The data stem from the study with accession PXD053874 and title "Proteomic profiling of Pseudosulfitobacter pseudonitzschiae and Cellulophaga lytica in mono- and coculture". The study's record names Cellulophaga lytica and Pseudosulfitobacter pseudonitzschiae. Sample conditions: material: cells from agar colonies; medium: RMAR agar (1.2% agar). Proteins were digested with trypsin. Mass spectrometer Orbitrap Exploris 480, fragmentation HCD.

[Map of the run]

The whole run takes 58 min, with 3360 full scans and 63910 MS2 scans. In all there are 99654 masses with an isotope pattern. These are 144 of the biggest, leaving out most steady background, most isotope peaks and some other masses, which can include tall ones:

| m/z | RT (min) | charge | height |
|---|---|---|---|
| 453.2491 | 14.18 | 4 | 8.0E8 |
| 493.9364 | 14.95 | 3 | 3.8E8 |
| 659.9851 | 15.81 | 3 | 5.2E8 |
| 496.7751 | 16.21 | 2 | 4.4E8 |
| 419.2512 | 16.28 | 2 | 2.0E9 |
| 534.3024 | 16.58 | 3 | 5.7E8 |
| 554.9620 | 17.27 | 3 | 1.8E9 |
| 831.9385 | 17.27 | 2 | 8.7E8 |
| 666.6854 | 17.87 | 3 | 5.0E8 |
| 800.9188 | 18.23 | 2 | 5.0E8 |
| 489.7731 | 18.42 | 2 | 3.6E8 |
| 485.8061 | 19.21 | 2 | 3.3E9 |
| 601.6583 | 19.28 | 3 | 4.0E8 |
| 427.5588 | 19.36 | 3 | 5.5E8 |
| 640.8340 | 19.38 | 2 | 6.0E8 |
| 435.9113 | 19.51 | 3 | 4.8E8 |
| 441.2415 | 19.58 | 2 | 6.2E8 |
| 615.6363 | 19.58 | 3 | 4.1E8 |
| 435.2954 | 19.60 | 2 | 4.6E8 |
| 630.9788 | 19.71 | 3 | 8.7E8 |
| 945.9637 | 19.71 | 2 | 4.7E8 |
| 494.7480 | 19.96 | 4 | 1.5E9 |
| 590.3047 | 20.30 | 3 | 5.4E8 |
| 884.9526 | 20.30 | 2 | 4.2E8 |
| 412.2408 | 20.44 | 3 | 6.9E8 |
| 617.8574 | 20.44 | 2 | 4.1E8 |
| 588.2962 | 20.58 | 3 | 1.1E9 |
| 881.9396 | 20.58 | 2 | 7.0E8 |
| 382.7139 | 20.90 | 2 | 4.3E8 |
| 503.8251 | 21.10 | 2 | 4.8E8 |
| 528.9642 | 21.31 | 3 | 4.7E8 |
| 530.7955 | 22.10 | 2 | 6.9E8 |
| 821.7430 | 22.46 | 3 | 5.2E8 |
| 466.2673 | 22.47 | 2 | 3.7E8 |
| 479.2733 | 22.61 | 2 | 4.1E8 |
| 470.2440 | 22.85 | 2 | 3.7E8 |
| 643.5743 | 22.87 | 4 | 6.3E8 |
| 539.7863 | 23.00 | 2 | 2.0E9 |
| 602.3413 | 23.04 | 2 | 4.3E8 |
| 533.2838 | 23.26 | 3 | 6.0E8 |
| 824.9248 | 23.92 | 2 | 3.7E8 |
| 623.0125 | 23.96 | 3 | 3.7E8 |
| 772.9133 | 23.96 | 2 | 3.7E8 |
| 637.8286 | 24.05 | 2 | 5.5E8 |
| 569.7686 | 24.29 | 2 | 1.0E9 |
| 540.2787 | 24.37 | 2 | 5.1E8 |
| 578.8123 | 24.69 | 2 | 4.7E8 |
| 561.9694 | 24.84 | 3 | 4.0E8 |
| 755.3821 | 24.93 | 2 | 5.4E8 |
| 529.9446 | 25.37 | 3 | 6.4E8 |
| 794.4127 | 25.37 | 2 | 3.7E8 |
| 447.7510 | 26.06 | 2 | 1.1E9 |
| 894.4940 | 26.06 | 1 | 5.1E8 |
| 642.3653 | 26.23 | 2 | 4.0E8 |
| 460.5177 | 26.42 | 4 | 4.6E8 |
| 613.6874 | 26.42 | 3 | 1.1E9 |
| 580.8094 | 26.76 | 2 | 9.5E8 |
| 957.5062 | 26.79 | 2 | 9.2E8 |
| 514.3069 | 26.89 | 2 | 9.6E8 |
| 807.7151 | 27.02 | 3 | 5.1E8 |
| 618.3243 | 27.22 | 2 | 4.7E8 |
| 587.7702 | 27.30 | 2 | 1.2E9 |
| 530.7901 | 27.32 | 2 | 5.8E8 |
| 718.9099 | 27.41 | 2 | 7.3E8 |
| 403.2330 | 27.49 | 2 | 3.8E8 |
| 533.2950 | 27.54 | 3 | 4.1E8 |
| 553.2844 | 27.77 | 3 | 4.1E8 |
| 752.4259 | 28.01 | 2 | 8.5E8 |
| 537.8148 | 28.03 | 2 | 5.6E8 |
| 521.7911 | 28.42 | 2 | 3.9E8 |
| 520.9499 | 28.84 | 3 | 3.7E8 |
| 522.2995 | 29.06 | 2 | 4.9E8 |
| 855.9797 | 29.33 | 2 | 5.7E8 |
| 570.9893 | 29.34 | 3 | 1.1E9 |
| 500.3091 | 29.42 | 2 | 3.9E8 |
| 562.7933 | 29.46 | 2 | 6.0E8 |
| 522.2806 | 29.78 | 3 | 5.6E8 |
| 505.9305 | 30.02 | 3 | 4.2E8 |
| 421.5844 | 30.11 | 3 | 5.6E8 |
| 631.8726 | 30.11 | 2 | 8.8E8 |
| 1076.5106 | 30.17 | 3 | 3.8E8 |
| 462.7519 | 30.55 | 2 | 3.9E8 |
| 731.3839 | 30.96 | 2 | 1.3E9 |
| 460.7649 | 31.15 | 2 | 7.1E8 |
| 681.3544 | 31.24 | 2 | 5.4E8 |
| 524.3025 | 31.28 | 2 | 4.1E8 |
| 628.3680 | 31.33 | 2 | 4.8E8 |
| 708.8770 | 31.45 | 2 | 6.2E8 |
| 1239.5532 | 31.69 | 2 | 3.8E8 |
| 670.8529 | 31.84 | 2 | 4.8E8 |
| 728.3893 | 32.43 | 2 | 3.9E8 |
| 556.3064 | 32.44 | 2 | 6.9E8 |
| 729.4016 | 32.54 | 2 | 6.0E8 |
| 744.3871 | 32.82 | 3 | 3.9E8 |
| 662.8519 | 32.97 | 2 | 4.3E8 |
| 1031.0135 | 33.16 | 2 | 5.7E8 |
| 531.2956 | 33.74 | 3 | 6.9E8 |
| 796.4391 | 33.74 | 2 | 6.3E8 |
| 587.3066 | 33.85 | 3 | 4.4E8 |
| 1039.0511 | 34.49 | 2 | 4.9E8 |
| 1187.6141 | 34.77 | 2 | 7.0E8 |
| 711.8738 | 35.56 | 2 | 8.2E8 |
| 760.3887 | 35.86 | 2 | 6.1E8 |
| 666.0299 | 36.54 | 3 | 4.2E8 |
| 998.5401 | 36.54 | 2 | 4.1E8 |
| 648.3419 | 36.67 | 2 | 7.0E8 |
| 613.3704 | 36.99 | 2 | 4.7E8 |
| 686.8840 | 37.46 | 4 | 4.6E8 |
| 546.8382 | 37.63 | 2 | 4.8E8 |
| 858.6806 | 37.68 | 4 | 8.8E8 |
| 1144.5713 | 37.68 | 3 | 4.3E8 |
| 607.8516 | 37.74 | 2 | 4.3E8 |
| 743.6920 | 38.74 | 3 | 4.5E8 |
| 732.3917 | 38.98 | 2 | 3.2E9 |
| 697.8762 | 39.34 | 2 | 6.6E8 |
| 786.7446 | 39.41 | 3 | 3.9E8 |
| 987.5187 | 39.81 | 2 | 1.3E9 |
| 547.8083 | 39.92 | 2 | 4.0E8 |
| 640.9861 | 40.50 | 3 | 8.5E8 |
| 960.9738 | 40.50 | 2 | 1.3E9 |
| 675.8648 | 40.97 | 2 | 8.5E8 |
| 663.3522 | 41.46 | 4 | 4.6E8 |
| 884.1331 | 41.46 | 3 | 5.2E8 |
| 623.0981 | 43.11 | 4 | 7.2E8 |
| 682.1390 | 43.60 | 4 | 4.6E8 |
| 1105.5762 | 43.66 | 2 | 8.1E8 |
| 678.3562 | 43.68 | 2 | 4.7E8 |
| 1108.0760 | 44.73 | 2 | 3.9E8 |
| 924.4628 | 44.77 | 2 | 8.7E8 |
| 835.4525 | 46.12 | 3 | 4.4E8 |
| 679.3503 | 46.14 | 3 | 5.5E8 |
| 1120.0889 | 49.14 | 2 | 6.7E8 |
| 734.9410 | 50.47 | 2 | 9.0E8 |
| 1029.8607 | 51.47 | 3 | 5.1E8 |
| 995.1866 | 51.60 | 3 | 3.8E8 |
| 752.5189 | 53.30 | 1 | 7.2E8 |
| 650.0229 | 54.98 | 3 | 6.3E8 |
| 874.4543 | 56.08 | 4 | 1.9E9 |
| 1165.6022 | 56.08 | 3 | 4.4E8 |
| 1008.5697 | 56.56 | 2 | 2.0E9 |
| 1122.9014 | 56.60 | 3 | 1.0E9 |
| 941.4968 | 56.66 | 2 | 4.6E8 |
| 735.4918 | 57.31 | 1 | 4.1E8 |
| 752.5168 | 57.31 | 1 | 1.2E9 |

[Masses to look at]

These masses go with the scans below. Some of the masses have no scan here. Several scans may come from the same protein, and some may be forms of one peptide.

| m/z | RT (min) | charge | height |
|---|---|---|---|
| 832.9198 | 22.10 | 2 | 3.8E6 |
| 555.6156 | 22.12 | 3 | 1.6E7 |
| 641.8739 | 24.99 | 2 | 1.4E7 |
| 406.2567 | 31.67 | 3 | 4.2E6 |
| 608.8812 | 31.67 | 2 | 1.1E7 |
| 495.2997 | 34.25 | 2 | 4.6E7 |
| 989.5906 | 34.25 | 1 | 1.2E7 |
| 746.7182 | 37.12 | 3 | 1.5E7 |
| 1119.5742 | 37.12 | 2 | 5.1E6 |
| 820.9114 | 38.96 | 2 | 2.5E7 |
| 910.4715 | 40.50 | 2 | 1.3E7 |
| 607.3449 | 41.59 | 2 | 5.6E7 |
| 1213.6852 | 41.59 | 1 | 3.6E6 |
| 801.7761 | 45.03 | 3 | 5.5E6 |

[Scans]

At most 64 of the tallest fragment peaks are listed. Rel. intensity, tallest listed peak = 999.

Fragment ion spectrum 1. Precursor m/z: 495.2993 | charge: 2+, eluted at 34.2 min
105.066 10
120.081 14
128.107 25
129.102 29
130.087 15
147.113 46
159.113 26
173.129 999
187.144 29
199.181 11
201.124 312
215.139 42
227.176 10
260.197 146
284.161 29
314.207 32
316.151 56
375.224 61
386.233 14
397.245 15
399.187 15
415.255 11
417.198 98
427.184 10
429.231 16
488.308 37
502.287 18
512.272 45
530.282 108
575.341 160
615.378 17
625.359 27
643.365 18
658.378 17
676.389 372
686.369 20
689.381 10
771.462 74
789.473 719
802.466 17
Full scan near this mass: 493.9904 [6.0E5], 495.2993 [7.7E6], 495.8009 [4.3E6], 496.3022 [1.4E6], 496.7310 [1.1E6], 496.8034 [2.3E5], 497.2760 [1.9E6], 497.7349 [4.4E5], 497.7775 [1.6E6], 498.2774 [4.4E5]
Best match: SILTSLDIK
ID confidence: 99%
From: Phenylalanine--tRNA ligase beta subunit (pheT, F0R9Z1)
Ions assigned:
105.066 10 n/a
120.081 14 n/a
128.107 25 n/a
129.102 29 y1-H2O
130.087 15 y1-NH3
147.113 46 y1
159.113 26 n/a
173.129 999 a2
187.144 29 LT-CO internal
199.181 11 IL-CO internal
201.124 312 b2
215.139 42 LT internal
227.176 10 IL internal
260.197 146 y2
284.161 29 n/a
314.207 32 b3
316.151 56 SLD internal
375.224 61 y3
386.233 14 y7-H2O++
397.245 15 b4-H2O
399.187 15 n/a
415.255 11 b4
417.198 98 TSLD internal
427.184 10 n/a
429.231 16 SLDI internal
488.308 37 y4
502.287 18 b5
512.272 45 n/a
530.282 108 n/a
575.341 160 y5
615.378 17 b6
625.359 27 n/a
643.365 18 n/a
658.378 17 y6-H2O
676.389 372 y6
686.369 20 n/a
689.381 10 n/a
771.462 74 y7-H2O
789.473 719 y7
802.466 17 n/a

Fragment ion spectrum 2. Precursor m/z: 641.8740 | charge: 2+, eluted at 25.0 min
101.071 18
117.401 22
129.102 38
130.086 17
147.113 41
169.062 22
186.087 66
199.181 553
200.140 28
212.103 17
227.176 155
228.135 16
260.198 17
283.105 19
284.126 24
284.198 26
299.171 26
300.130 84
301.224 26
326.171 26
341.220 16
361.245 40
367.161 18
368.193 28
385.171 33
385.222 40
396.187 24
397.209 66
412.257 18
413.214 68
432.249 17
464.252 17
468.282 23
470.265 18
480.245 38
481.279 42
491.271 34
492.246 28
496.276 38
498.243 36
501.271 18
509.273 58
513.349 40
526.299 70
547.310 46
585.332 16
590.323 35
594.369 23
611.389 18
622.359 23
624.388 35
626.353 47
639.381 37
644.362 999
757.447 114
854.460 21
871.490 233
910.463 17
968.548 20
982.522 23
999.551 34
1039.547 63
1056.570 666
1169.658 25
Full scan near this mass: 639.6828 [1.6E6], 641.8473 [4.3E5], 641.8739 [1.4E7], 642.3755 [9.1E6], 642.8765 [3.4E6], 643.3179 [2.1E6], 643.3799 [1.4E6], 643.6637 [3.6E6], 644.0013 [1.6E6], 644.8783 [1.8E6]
Best match: LIGQNIPGETIK
ID confidence: 99%
From: Phenylalanine--tRNA ligase beta subunit (pheT, F0R9Z1)
Ions assigned:
101.071 18 imm(Q)
117.401 22 n/a
129.102 38 y1-H2O
130.086 17 y1-NH3
147.113 41 y1
169.062 22 n/a
186.087 66 GQ internal
199.181 553 a2
200.140 28 NI-CO internal
212.103 17 n/a
227.176 155 b2
228.135 16 NI internal
260.198 17 y2
283.105 19 n/a
284.126 24 PGE internal
284.198 26 b3
299.171 26 IGQ internal
300.130 84 GQN internal
301.224 26 n/a
326.171 26 n/a
341.220 16 n/a
361.245 40 y3
367.161 18 n/a
368.193 28 n/a
385.171 33 PGET internal
385.222 40 n/a
396.187 24 n/a
397.209 66 IPGE internal
412.257 18 b4
413.214 68 IGQN internal
432.249 17 n/a
464.252 17 n/a
468.282 23 n/a
470.265 18 n/a
480.245 38 n/a
481.279 42 n/a
491.271 34 y9-H2O++
492.246 28 n/a
496.276 38 n/a
498.243 36 n/a
501.271 18 n/a
509.273 58 b5-NH3
513.349 40 n/a
526.299 70 b5
547.310 46 y5
585.332 16 y11++
590.323 35 n/a
594.369 23 n/a
611.389 18 a6
622.359 23 b6-NH3
624.388 35 n/a
626.353 47 y6-H2O
639.381 37 b6
644.362 999 y6
757.447 114 y7
854.460 21 y8-NH3
871.490 233 y8
910.463 17 n/a
968.548 20 n/a
982.522 23 y9-NH3
999.551 34 y9
1039.547 63 y10-NH3
1056.570 666 y10
1169.658 25 y11

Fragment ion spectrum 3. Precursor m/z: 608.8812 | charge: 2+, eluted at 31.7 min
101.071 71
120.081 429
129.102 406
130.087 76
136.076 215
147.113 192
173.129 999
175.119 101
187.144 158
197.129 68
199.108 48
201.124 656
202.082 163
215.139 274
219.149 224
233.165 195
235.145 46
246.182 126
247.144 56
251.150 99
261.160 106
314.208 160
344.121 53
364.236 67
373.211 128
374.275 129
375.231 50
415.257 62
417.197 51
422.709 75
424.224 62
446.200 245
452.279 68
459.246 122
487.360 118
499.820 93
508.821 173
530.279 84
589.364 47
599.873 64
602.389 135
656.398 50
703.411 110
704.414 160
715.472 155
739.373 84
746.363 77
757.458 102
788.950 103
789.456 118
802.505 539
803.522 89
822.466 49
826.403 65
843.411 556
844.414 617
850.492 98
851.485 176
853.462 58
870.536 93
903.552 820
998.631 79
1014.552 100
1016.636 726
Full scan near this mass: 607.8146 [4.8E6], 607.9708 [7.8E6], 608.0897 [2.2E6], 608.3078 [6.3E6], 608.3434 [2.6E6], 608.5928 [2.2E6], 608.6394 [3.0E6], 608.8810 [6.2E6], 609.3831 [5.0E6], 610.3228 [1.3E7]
Against scan 1, this peptide measures about 227.16 Da heavier. Shared peaks include scan 1's b2, b3, b4 and y1. Shifted by that mass: scan 1's y2 to 487.360 (y4 here), y3 to 602.389 (y5 here), y4 to 715.472 (y6 here), y5 to 802.505 (y7 here), y6 to 903.552 (y8 here).
Best match: SILTSLDIKVK
ID confidence: 99%
From: Phenylalanine--tRNA ligase beta subunit (pheT, F0R9Z1)
Ions assigned:
101.071 71 n/a
120.081 429 n/a
129.102 406 y1-H2O
130.087 76 y1-NH3
136.076 215 n/a
147.113 192 y1
173.129 999 a2
175.119 101 n/a
187.144 158 LT-CO internal
197.129 68 LT-H2O internal
199.108 48 n/a
201.124 656 b2
202.082 163 n/a
215.139 274 LT internal
219.149 224 n/a
233.165 195 n/a
235.145 46 n/a
246.182 126 y2
247.144 56 n/a
251.150 99 n/a
261.160 106 n/a
314.208 160 b3
344.121 53 n/a
364.236 67 n/a
373.211 128 n/a
374.275 129 y3
375.231 50 n/a
415.257 62 b4
417.197 51 TSLD internal
422.709 75 n/a
424.224 62 n/a
446.200 245 n/a
452.279 68 y8++
459.246 122 n/a
487.360 118 y4
499.820 93 y9-H2O++
508.821 173 y9++
530.279 84 n/a
589.364 47 n/a
599.873 64 precursor-H2O++
602.389 135 y5
656.398 50 n/a
703.411 110 n/a
704.414 160 n/a
715.472 155 y6
739.373 84 n/a
746.363 77 n/a
757.458 102 n/a
788.950 103 n/a
789.456 118 n/a
802.505 539 y7
803.522 89 n/a
822.466 49 n/a
826.403 65 n/a
843.411 556 n/a
844.414 617 n/a
850.492 98 n/a
851.485 176 n/a
853.462 58 n/a
870.536 93 n/a
903.552 820 y8
998.631 79 y9-H2O
1014.552 100 n/a
1016.636 726 y9
Apparently also in the isolation window: LFYVDNNIPTADFHR/3 at m/z 607.97, with 175.119 [y1], 261.160 [b2], 424.224 [b3], 459.246 [y3], 746.363 [y6], 843.411 [y7]

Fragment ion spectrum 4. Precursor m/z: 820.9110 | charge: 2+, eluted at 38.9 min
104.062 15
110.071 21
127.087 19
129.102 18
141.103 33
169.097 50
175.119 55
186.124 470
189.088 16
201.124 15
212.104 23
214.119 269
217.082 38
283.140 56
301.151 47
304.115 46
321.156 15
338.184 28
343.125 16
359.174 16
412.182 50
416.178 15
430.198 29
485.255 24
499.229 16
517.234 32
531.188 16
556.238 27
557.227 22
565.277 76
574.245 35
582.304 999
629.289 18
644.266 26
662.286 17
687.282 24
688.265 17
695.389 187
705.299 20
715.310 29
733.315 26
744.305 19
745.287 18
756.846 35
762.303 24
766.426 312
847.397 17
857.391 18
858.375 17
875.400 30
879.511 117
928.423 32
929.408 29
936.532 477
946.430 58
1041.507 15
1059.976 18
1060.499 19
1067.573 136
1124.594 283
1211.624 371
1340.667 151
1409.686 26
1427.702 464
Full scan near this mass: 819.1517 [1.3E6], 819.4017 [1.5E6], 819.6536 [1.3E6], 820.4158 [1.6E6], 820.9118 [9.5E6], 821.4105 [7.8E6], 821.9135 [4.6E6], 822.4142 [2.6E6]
Best match: NVSESGMGLAIPFYR
ID confidence: 99%
From: Phenylalanine--tRNA ligase beta subunit (pheT, F0R9Z1)
Ions assigned:
104.062 15 n/a
110.071 21 n/a
127.087 19 n/a
129.102 18 n/a
141.103 33 n/a
169.097 50 n/a
175.119 55 y1
186.124 470 a2
189.088 16 SE-CO internal
201.124 15 n/a
212.104 23 n/a
214.119 269 b2
217.082 38 SE internal
283.140 56 b3-H2O
301.151 47 b3
304.115 46 SES internal
321.156 15 y2-NH3
338.184 28 y2
343.125 16 n/a
359.174 16 GMGL internal
412.182 50 b4-H2O
416.178 15 n/a
430.198 29 b4
485.255 24 y3
499.229 16 n/a
517.234 32 n/a
531.188 16 n/a
556.238 27 b6-H2O
557.227 22 b6-NH3
565.277 76 y4-NH3
574.245 35 b6
582.304 999 y4
629.289 18 n/a
644.266 26 n/a
662.286 17 n/a
687.282 24 b7-H2O
688.265 17 b7-NH3
695.389 187 y5
705.299 20 n/a
715.310 29 n/a
733.315 26 n/a
744.305 19 b8-H2O
745.287 18 b8-NH3
756.846 35 n/a
762.303 24 b8
766.426 312 y6
847.397 17 a9
857.391 18 b9-H2O
858.375 17 b9-NH3
875.400 30 b9
879.511 117 y7
928.423 32 b10-H2O
929.408 29 b10-NH3
936.532 477 y8
946.430 58 b10
1041.507 15 b11-H2O
1059.976 18 n/a
1060.499 19 n/a
1067.573 136 y9
1124.594 283 y10
1211.624 371 y11
1340.667 151 y12
1409.686 26 y13-H2O
1427.702 464 y13

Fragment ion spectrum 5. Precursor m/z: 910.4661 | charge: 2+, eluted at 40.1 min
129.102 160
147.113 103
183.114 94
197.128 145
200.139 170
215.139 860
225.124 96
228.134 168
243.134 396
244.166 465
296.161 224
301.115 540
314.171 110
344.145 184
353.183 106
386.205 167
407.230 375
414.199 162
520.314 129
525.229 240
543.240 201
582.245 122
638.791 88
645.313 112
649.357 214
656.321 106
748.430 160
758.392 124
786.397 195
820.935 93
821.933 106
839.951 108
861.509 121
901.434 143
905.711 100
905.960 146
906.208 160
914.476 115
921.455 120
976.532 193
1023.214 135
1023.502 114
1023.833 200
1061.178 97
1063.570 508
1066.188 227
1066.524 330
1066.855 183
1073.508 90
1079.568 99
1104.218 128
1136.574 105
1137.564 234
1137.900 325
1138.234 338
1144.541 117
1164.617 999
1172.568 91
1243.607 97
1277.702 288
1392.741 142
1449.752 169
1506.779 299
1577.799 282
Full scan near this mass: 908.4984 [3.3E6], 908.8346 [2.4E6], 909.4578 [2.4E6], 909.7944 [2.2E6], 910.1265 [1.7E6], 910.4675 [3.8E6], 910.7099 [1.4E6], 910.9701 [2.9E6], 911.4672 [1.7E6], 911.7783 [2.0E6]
Best match: EIAGGDITSDIVELYPK
ID confidence: 90%
From: Phenylalanine--tRNA ligase beta subunit (pheT, F0R9Z1)
Ions assigned:
129.102 160 y1-H2O
147.113 103 y1
183.114 94 n/a
197.128 145 n/a
200.139 170 n/a
215.139 860 a2
225.124 96 b2-H2O
228.134 168 n/a
243.134 396 b2
244.166 465 y2
296.161 224 b3-H2O
301.115 540 AGGD internal
314.171 110 b3
344.145 184 n/a
353.183 106 b4-H2O
386.205 167 n/a
407.230 375 y3
414.199 162 n/a
520.314 129 y4
525.229 240 b6-H2O
543.240 201 b6
582.245 122 n/a
638.791 88 n/a
645.313 112 n/a
649.357 214 y5
656.321 106 b7
748.430 160 y6
758.392 124 n/a
786.397 195 n/a
820.935 93 n/a
821.933 106 n/a
839.951 108 n/a
861.509 121 y7
901.434 143 n/a
905.711 100 n/a
905.960 146 n/a
906.208 160 n/a
914.476 115 n/a
921.455 120 n/a
976.532 193 y8
1023.214 135 n/a
1023.502 114 n/a
1023.833 200 n/a
1061.178 97 n/a
1063.570 508 y9
1066.188 227 n/a
1066.524 330 n/a
1066.855 183 n/a
1073.508 90 n/a
1079.568 99 n/a
1104.218 128 n/a
1136.574 105 n/a
1137.564 234 n/a
1137.900 325 n/a
1138.234 338 n/a
1144.541 117 n/a
1164.617 999 y10
1172.568 91 n/a
1243.607 97 n/a
1277.702 288 y11
1392.741 142 n/a
1449.752 169 y13
1506.779 299 y14
1577.799 282 y15
Apparently also in the isolation window: NM(ox)VTGAAQMDGAILVVAATDGPMPQTR/3 at m/z 911.11, with 786.397 [y7], 1073.508 [y10], 1144.541 [y11], 1243.607 [y12]

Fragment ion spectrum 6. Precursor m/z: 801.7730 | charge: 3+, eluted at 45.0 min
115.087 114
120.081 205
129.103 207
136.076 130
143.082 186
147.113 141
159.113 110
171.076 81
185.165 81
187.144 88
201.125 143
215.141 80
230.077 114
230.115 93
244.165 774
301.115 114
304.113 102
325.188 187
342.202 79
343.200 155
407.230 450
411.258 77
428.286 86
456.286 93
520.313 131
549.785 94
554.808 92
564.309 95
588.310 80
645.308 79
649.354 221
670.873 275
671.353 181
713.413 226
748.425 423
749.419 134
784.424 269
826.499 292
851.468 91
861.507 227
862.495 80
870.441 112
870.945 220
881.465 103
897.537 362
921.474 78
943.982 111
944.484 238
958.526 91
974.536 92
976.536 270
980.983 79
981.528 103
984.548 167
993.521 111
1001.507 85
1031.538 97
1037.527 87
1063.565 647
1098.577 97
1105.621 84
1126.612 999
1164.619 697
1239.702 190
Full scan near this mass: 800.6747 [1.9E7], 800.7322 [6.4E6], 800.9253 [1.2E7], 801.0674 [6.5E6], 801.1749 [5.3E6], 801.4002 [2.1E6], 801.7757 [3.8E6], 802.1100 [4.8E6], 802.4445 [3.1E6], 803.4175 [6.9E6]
Compared with scan 5, this peptide measures about 583.38 Da heavier. Shared peaks include scan 5's y3, y4, y5, y6, y7, y8, y9 and y10. Shifted by that mass: scan 5's b2 to 826.499 (b8 here), b3 to 897.537 (b9 here), b6 to 1126.612 (b12 here), b7 to 1239.702 (b13 here).
Best match: AASLIKEIAGGDITSDIVELYPK
ID confidence: 99%
From: Phenylalanine--tRNA ligase beta subunit (pheT, F0R9Z1)
Ions assigned:
115.087 114 a2
120.081 205 n/a
129.103 207 y1-H2O
136.076 130 imm(Y)
143.082 186 b2
147.113 141 y1
159.113 110 n/a
171.076 81 n/a
185.165 81 n/a
187.144 88 IT-CO internal
201.125 143 SL internal
215.141 80 IT internal
230.077 114 GGD internal
230.115 93 b3
244.165 774 y2
301.115 114 AGGD internal
304.113 102 TSD internal
325.188 187 b4-H2O
342.202 79 IVE internal
343.200 155 b4
407.230 450 y3
411.258 77 n/a
428.286 86 a5
456.286 93 b5
520.313 131 y4
549.785 94 n/a
554.808 92 b12-H2O++
564.309 95 n/a
588.310 80 n/a
645.308 79 n/a
649.354 221 y5
670.873 275 b14++
671.353 181 n/a
713.413 226 b7
748.425 423 y6
749.419 134 n/a
784.424 269 n/a
826.499 292 b8
851.468 91 n/a
861.507 227 y7
862.495 80 n/a
870.441 112 n/a
870.945 220 n/a
881.465 103 n/a
897.537 362 b9
921.474 78 n/a
943.982 111 n/a
944.484 238 n/a
958.526 91 y8-H2O
974.536 92 y18++
976.536 270 y8
980.983 79 n/a
981.528 103 n/a
984.548 167 n/a
993.521 111 n/a
1001.507 85 n/a
1031.538 97 n/a
1037.527 87 n/a
1063.565 647 y9
1098.577 97 n/a
1105.621 84 n/a
1126.612 999 b12
1164.619 697 y10
1239.702 190 b13

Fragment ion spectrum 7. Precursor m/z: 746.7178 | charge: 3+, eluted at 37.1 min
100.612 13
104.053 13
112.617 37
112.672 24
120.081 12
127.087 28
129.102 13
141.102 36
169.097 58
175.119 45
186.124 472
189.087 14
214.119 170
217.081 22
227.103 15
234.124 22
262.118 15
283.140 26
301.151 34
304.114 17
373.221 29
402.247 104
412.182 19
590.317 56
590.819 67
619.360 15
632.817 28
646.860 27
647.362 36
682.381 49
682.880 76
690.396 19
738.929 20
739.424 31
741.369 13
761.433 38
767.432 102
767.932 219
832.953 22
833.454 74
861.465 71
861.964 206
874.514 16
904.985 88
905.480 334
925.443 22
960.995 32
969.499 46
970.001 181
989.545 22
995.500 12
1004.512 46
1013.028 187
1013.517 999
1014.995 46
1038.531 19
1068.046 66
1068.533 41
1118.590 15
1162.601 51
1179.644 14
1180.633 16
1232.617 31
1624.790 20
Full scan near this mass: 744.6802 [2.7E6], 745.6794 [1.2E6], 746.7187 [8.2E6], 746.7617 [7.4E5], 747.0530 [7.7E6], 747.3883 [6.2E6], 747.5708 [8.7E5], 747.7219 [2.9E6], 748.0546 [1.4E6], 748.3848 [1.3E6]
Against scan 4, this peptide measures about 597.32 Da heavier. The peaks in common include that scan's b2, b3 and y1. Shifted by that mass: that scan's y4 to 1179.644 (y9 here).
Best match: NVSESGMGLAIPFYRVDVQR
ID confidence: 99%
From: Phenylalanine--tRNA ligase beta subunit (pheT, F0R9Z1)
Ions assigned:
100.612 13 n/a
104.053 13 imm(M)
112.617 37 n/a
112.672 24 n/a
120.081 12 imm(F)
127.087 28 n/a
129.102 13 n/a
141.102 36 n/a
169.097 58 n/a
175.119 45 y1
186.124 472 a2
189.087 14 n/a
214.119 170 b2
217.081 22 n/a
227.103 15 n/a
234.124 22 n/a
262.118 15 n/a
283.140 26 b3-H2O
301.151 34 b3
304.114 17 SES internal
373.221 29 n/a
402.247 104 y3
412.182 19 b4-H2O
590.317 56 y9++
590.819 67 y9++ M+1
619.360 15 n/a
632.817 28 n/a
646.860 27 y10++
647.362 36 y10++ M+1
682.381 49 y11++
682.880 76 y11++ M+1
690.396 19 n/a
738.929 20 y12++
739.424 31 y12++ M+1
741.369 13 n/a
761.433 38 n/a
767.432 102 y13++
767.932 219 n/a
832.953 22 y14++
833.454 74 n/a
861.465 71 y15++
861.964 206 n/a
874.514 16 n/a
904.985 88 y16++
905.480 334 n/a
925.443 22 n/a
960.995 32 y17-NH3++
969.499 46 y17++
970.001 181 n/a
989.545 22 n/a
995.500 12 n/a
1004.512 46 y18-NH3++
1013.028 187 y18++
1013.517 999 n/a
1014.995 46 n/a
1038.531 19 n/a
1068.046 66 n/a
1068.533 41 n/a
1118.590 15 n/a
1162.601 51 y9-NH3
1179.644 14 y9
1180.633 16 n/a
1232.617 31 n/a
1624.790 20 n/a

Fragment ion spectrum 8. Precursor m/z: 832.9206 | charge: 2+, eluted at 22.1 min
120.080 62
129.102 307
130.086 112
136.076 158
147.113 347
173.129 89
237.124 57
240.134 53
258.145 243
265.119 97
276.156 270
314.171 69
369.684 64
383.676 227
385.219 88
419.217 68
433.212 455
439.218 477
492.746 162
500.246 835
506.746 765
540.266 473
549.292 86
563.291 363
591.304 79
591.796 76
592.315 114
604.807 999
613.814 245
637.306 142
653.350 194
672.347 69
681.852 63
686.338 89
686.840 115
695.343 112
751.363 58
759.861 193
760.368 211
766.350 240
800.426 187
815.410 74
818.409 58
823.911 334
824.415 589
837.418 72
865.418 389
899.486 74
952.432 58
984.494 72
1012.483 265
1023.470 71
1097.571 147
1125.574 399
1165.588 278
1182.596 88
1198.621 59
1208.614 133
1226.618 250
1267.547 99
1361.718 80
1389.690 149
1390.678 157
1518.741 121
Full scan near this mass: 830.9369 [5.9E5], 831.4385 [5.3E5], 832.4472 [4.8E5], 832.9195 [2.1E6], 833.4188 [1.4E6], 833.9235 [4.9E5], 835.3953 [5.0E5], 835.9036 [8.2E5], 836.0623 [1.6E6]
Best match: RVEDHEVFLTYEK
ID confidence: 99%
From: Phenylalanine--tRNA ligase beta subunit (pheT, F0R9Z1)
Ions assigned:
120.080 62 imm(F)
129.102 307 y1-H2O
130.086 112 y1-NH3
136.076 158 imm(Y)
147.113 347 y1
173.129 89 n/a
237.124 57 TY-CO internal
240.134 53 n/a
258.145 243 y2-H2O
265.119 97 TY internal
276.156 270 y2
314.171 69 n/a
369.684 64 n/a
383.676 227 b6++
385.219 88 b3
419.217 68 n/a
433.212 455 b7++
439.218 477 y3
492.746 162 n/a
500.246 835 b4
506.746 765 b8++
540.266 473 y4
549.292 86 n/a
563.291 363 b9++
591.304 79 n/a
591.796 76 n/a
592.315 114 n/a
604.807 999 b10-H2O++
613.814 245 b10++
637.306 142 b5
653.350 194 y5
672.347 69 n/a
681.852 63 n/a
686.338 89 b11-H2O++
686.840 115 b11-H2O++ M+1
695.343 112 b11++
751.363 58 n/a
759.861 193 b12++
760.368 211 b12++ M+1
766.350 240 b6
800.426 187 y6
815.410 74 n/a
818.409 58 n/a
823.911 334 precursor-H2O++
824.415 589 precursor-H2O++ M+1
837.418 72 a7
865.418 389 b7
899.486 74 y7
952.432 58 n/a
984.494 72 a8
1012.483 265 b8
1023.470 71 n/a
1097.571 147 a9
1125.574 399 b9
1165.588 278 y9
1182.596 88 n/a
1198.621 59 a10
1208.614 133 b10-H2O
1226.618 250 b10
1267.547 99 n/a
1361.718 80 n/a
1389.690 149 b11
1390.678 157 n/a
1518.741 121 n/a

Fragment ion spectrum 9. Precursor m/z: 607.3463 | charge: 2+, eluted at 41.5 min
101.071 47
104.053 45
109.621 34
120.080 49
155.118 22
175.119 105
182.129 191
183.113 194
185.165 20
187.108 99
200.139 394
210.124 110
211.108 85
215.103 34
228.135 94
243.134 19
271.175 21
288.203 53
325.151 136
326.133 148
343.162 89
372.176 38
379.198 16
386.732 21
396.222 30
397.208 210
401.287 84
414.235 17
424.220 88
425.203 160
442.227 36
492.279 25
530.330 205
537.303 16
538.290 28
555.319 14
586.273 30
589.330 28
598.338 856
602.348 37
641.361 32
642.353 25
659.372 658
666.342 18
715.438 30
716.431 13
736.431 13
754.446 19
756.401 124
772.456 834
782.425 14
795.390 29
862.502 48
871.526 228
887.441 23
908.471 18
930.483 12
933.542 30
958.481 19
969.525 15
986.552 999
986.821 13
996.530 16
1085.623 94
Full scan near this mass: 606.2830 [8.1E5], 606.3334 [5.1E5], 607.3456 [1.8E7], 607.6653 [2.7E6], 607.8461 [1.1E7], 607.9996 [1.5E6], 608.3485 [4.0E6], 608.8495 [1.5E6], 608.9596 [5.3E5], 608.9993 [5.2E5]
Best match: QVDVIEEILR
ID confidence: 99%
From: Phenylalanine--tRNA ligase beta subunit (pheT, F0R9Z1)
Ions assigned:
101.071 47 a1
104.053 45 n/a
109.621 34 n/a
120.080 49 n/a
155.118 22 n/a
175.119 105 y1
182.129 191 n/a
183.113 194 n/a
185.165 20 n/a
187.108 99 VD-CO internal
200.139 394 a2
210.124 110 b2-H2O
211.108 85 b2-NH3
215.103 34 VD internal
228.135 94 b2
243.134 19 IE internal
271.175 21 y2-NH3
288.203 53 y2
325.151 136 b3-H2O
326.133 148 b3-NH3
343.162 89 b3
372.176 38 IEE internal
379.198 16 n/a
386.732 21 y6++
396.222 30 n/a
397.208 210 n/a
401.287 84 y3
414.235 17 a4
424.220 88 b4-H2O
425.203 160 b4-NH3
442.227 36 b4
492.279 25 n/a
530.330 205 y4
537.303 16 b5-H2O
538.290 28 b5-NH3
555.319 14 b5
586.273 30 n/a
589.330 28 n/a
598.338 856 precursor-H2O++
602.348 37 n/a
641.361 32 y5-H2O
642.353 25 n/a
659.372 658 y5
666.342 18 b6-H2O
715.438 30 n/a
716.431 13 n/a
736.431 13 n/a
754.446 19 y6-H2O
756.401 124 n/a
772.456 834 y6
782.425 14 n/a
795.390 29 b7-H2O
862.502 48 n/a
871.526 228 y7
887.441 23 n/a
908.471 18 b8-H2O
930.483 12 n/a
933.542 30 n/a
958.481 19 n/a
969.525 15 y8-NH3
986.552 999 y8
986.821 13 n/a
996.530 16 n/a
1085.623 94 y9
Apparently also in the isolation window: IRGVESNMAFLDNILK/3 at m/z 607.33, with 602.348 [y5], 642.353 [b6], 715.438 [y6], 756.401 [b7], 862.502 [y7], 887.441 [b8], 933.542 [y8], 958.481 [b9]

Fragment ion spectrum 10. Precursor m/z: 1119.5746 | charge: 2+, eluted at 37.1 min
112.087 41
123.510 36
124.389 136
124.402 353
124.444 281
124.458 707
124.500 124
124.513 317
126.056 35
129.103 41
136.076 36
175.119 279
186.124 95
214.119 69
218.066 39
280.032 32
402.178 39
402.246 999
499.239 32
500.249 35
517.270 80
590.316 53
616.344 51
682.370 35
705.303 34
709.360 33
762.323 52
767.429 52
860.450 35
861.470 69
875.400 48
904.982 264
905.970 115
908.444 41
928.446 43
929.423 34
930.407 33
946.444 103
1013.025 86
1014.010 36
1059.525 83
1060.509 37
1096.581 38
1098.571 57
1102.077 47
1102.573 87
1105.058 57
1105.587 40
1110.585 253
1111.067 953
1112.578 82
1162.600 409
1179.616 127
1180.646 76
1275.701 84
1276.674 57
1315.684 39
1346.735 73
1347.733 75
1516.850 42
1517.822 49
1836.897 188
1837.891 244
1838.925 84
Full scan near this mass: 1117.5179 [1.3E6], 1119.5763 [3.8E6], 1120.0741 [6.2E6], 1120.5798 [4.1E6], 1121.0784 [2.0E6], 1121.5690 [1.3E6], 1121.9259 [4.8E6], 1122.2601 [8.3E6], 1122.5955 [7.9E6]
Same neutral mass as scan 7, in a different charge state and at about the same time. Shared peaks include that scan's b2, y1, y3, y11++, y13++, y15++, y16++ and y18++.
Best match: NVSESGMGLAIPFYRVDVQR
ID confidence: 99%
From: Phenylalanine--tRNA ligase beta subunit (pheT, F0R9Z1)
Ions assigned:
112.087 41 imm(R-NH3)
123.510 36 n/a
124.389 136 n/a
124.402 353 n/a
124.444 281 n/a
124.458 707 n/a
124.500 124 n/a
124.513 317 n/a
126.056 35 n/a
129.103 41 n/a
136.076 36 imm(Y)
175.119 279 y1
186.124 95 a2
214.119 69 b2
218.066 39 n/a
280.032 32 n/a
402.178 39 n/a
402.246 999 y3
499.239 32 n/a
500.249 35 y4-NH3
517.270 80 y4
590.316 53 n/a
616.344 51 y5
682.370 35 y11++
705.303 34 n/a
709.360 33 n/a
762.323 52 b8
767.429 52 y13++
860.450 35 n/a
861.470 69 y15++
875.400 48 b9
904.982 264 y16++
905.970 115 n/a
908.444 41 n/a
928.446 43 n/a
929.423 34 n/a
930.407 33 n/a
946.444 103 b10
1013.025 86 y18++
1014.010 36 n/a
1059.525 83 b11
1060.509 37 n/a
1096.581 38 n/a
1098.571 57 n/a
1102.077 47 n/a
1102.573 87 n/a
1105.058 57 n/a
1105.587 40 n/a
1110.585 253 precursor-H2O++
1111.067 953 precursor-NH3++
1112.578 82 n/a
1162.600 409 y9-NH3
1179.616 127 y9
1180.646 76 n/a
1275.701 84 y10-NH3
1276.674 57 n/a
1315.684 39 n/a
1346.735 73 y11-NH3
1347.733 75 y11-NH3 M+1
1516.850 42 y13-NH3
1517.822 49 n/a
1836.897 188 b17
1837.891 244 b17 M+1
1838.925 84 n/a

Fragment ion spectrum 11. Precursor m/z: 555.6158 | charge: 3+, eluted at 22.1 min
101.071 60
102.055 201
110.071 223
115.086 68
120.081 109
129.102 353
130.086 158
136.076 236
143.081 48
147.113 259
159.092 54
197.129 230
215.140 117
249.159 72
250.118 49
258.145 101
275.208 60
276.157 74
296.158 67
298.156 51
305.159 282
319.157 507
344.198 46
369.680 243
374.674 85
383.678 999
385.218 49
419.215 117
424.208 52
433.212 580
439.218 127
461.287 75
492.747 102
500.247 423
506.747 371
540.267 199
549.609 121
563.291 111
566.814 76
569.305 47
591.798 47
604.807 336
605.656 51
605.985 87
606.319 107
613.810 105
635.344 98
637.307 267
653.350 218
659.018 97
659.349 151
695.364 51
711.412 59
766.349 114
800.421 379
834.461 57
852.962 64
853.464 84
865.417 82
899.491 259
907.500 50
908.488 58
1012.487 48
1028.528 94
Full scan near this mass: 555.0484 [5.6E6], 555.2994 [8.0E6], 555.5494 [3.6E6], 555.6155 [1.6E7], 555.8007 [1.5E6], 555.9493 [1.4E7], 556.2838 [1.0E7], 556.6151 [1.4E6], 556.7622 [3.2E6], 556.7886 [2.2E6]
Same neutral mass as scan 8, at another charge and at about the same time. Shared peaks include scan 8's b10++, y1, y2, y3, y4, y5, y6 and y7.
Best match: RVEDHEVFLTYEK
ID confidence: 99%
From: Phenylalanine--tRNA ligase beta subunit (pheT, F0R9Z1)
Ions assigned:
101.071 60 n/a
102.055 201 imm(E)
110.071 223 imm(H)
115.086 68 n/a
120.081 109 b2-NH3++
129.102 353 y1-H2O
130.086 158 y1-NH3
136.076 236 imm(Y)
143.081 48 n/a
147.113 259 y1
159.092 54 n/a
197.129 230 LT-H2O internal
215.140 117 LT internal
249.159 72 n/a
250.118 49 n/a
258.145 101 y2-H2O
275.208 60 n/a
276.157 74 y2
296.158 67 n/a
298.156 51 n/a
305.159 282 n/a
319.157 507 b5++
344.198 46 n/a
369.680 243 n/a
374.674 85 b6-H2O++
383.678 999 b6++
385.218 49 b3
419.215 117 n/a
424.208 52 b7-H2O++
433.212 580 b7++
439.218 127 y3
461.287 75 n/a
492.747 102 n/a
500.247 423 b4
506.747 371 b8++
540.267 199 y4
549.609 121 precursor-H2O+++
563.291 111 b9++
566.814 76 n/a
569.305 47 n/a
591.798 47 n/a
604.807 336 b10-H2O++
605.656 51 n/a
605.985 87 n/a
606.319 107 n/a
613.810 105 b10++
635.344 98 y5-H2O
637.307 267 b5
653.350 218 y5
659.018 97 n/a
659.349 151 n/a
695.364 51 n/a
711.412 59 n/a
766.349 114 b6
800.421 379 y6
834.461 57 n/a
852.962 64 n/a
853.464 84 n/a
865.417 82 b7
899.491 259 y7
907.500 50 n/a
908.488 58 n/a
1012.487 48 b8
1028.528 94 y8

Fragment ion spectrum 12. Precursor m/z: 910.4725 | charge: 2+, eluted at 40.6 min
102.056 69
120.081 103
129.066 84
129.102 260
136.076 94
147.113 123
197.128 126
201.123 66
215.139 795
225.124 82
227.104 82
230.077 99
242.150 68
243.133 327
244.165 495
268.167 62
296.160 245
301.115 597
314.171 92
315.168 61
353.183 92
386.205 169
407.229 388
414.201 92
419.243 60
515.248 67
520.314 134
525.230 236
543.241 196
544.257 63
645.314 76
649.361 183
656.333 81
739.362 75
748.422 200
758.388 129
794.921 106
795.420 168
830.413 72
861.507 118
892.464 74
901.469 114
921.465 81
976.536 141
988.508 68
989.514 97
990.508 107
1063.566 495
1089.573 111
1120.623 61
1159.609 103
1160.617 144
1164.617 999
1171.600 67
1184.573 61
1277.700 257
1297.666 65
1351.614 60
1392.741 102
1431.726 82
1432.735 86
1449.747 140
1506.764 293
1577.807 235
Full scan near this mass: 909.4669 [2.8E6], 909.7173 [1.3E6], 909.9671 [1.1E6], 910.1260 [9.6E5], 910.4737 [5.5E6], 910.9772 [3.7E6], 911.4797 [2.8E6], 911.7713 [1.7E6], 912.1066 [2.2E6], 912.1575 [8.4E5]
Same precursor as scan 5. Shared peaks include that scan's y7, y8, y9, y10, y11, y13, y14 and y15.
Best match: EIAGGDITSDIVELYPK
ID confidence: 99%
From: Phenylalanine--tRNA ligase beta subunit (pheT, F0R9Z1)
Ions assigned:
102.056 69 a1
120.081 103 n/a
129.066 84 AG internal
129.102 260 y1-H2O
136.076 94 imm(Y)
147.113 123 y1
197.128 126 n/a
201.123 66 n/a
215.139 795 a2
225.124 82 b2-H2O
227.104 82 n/a
230.077 99 GGD internal
242.150 68 IAG internal
243.133 327 b2
244.165 495 y2
268.167 62 n/a
296.160 245 b3-H2O
301.115 597 AGGD internal
314.171 92 b3
315.168 61 n/a
353.183 92 b4-H2O
386.205 169 n/a
407.229 388 y3
414.201 92 n/a
419.243 60 n/a
515.248 67 a6
520.314 134 y4
525.230 236 b6-H2O
543.241 196 b6
544.257 63 n/a
645.314 76 n/a
649.361 183 y5
656.333 81 n/a
739.362 75 b8-H2O
748.422 200 y6
758.388 129 n/a
794.921 106 n/a
795.420 168 n/a
830.413 72 n/a
861.507 118 y7
892.464 74 n/a
901.469 114 precursor-H2O++
921.465 81 n/a
976.536 141 y8
988.508 68 n/a
989.514 97 n/a
990.508 107 n/a
1063.566 495 y9
1089.573 111 n/a
1120.623 61 n/a
1159.609 103 n/a
1160.617 144 n/a
1164.617 999 y10
1171.600 67 n/a
1184.573 61 n/a
1277.700 257 y11
1297.666 65 n/a
1351.614 60 n/a
1392.741 102 n/a
1431.726 82 y13-H2O
1432.735 86 y13-H2O M+1
1449.747 140 y13
1506.764 293 y14
1577.807 235 y15

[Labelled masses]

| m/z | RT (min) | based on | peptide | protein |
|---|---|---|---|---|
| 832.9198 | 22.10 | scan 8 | RVEDHEVFLTYEK | pheT |
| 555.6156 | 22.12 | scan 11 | RVEDHEVFLTYEK | pheT |
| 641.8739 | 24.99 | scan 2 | LIGQNIPGETIK | pheT |
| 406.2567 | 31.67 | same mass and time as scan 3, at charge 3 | SILTSLDIKVK | pheT |
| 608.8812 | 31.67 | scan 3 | SILTSLDIKVK | pheT |
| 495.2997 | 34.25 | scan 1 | SILTSLDIK | pheT |
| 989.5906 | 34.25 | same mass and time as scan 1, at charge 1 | SILTSLDIK | pheT |
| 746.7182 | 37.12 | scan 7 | NVSESGMGLAIPFYRVDVQR | pheT |
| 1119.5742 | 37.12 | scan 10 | NVSESGMGLAIPFYRVDVQR | pheT |
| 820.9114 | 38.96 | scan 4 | NVSESGMGLAIPFYR | pheT |
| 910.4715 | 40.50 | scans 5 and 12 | EIAGGDITSDIVELYPK | pheT |
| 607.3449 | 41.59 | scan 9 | QVDVIEEILR | pheT |
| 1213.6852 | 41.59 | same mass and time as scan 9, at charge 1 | QVDVIEEILR | pheT |
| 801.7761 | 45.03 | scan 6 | AASLIKEIAGGDITSDIVELYPK | pheT |

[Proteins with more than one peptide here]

- Scans 1, 2, 3, 4, 5, 6, 7, 8, 9, 10, 11 and 12: 9 peptides of Phenylalanine--tRNA ligase beta subunit (pheT, F0R9Z1). These scans cover residues 390-425 and 429-481 of its 808 residues.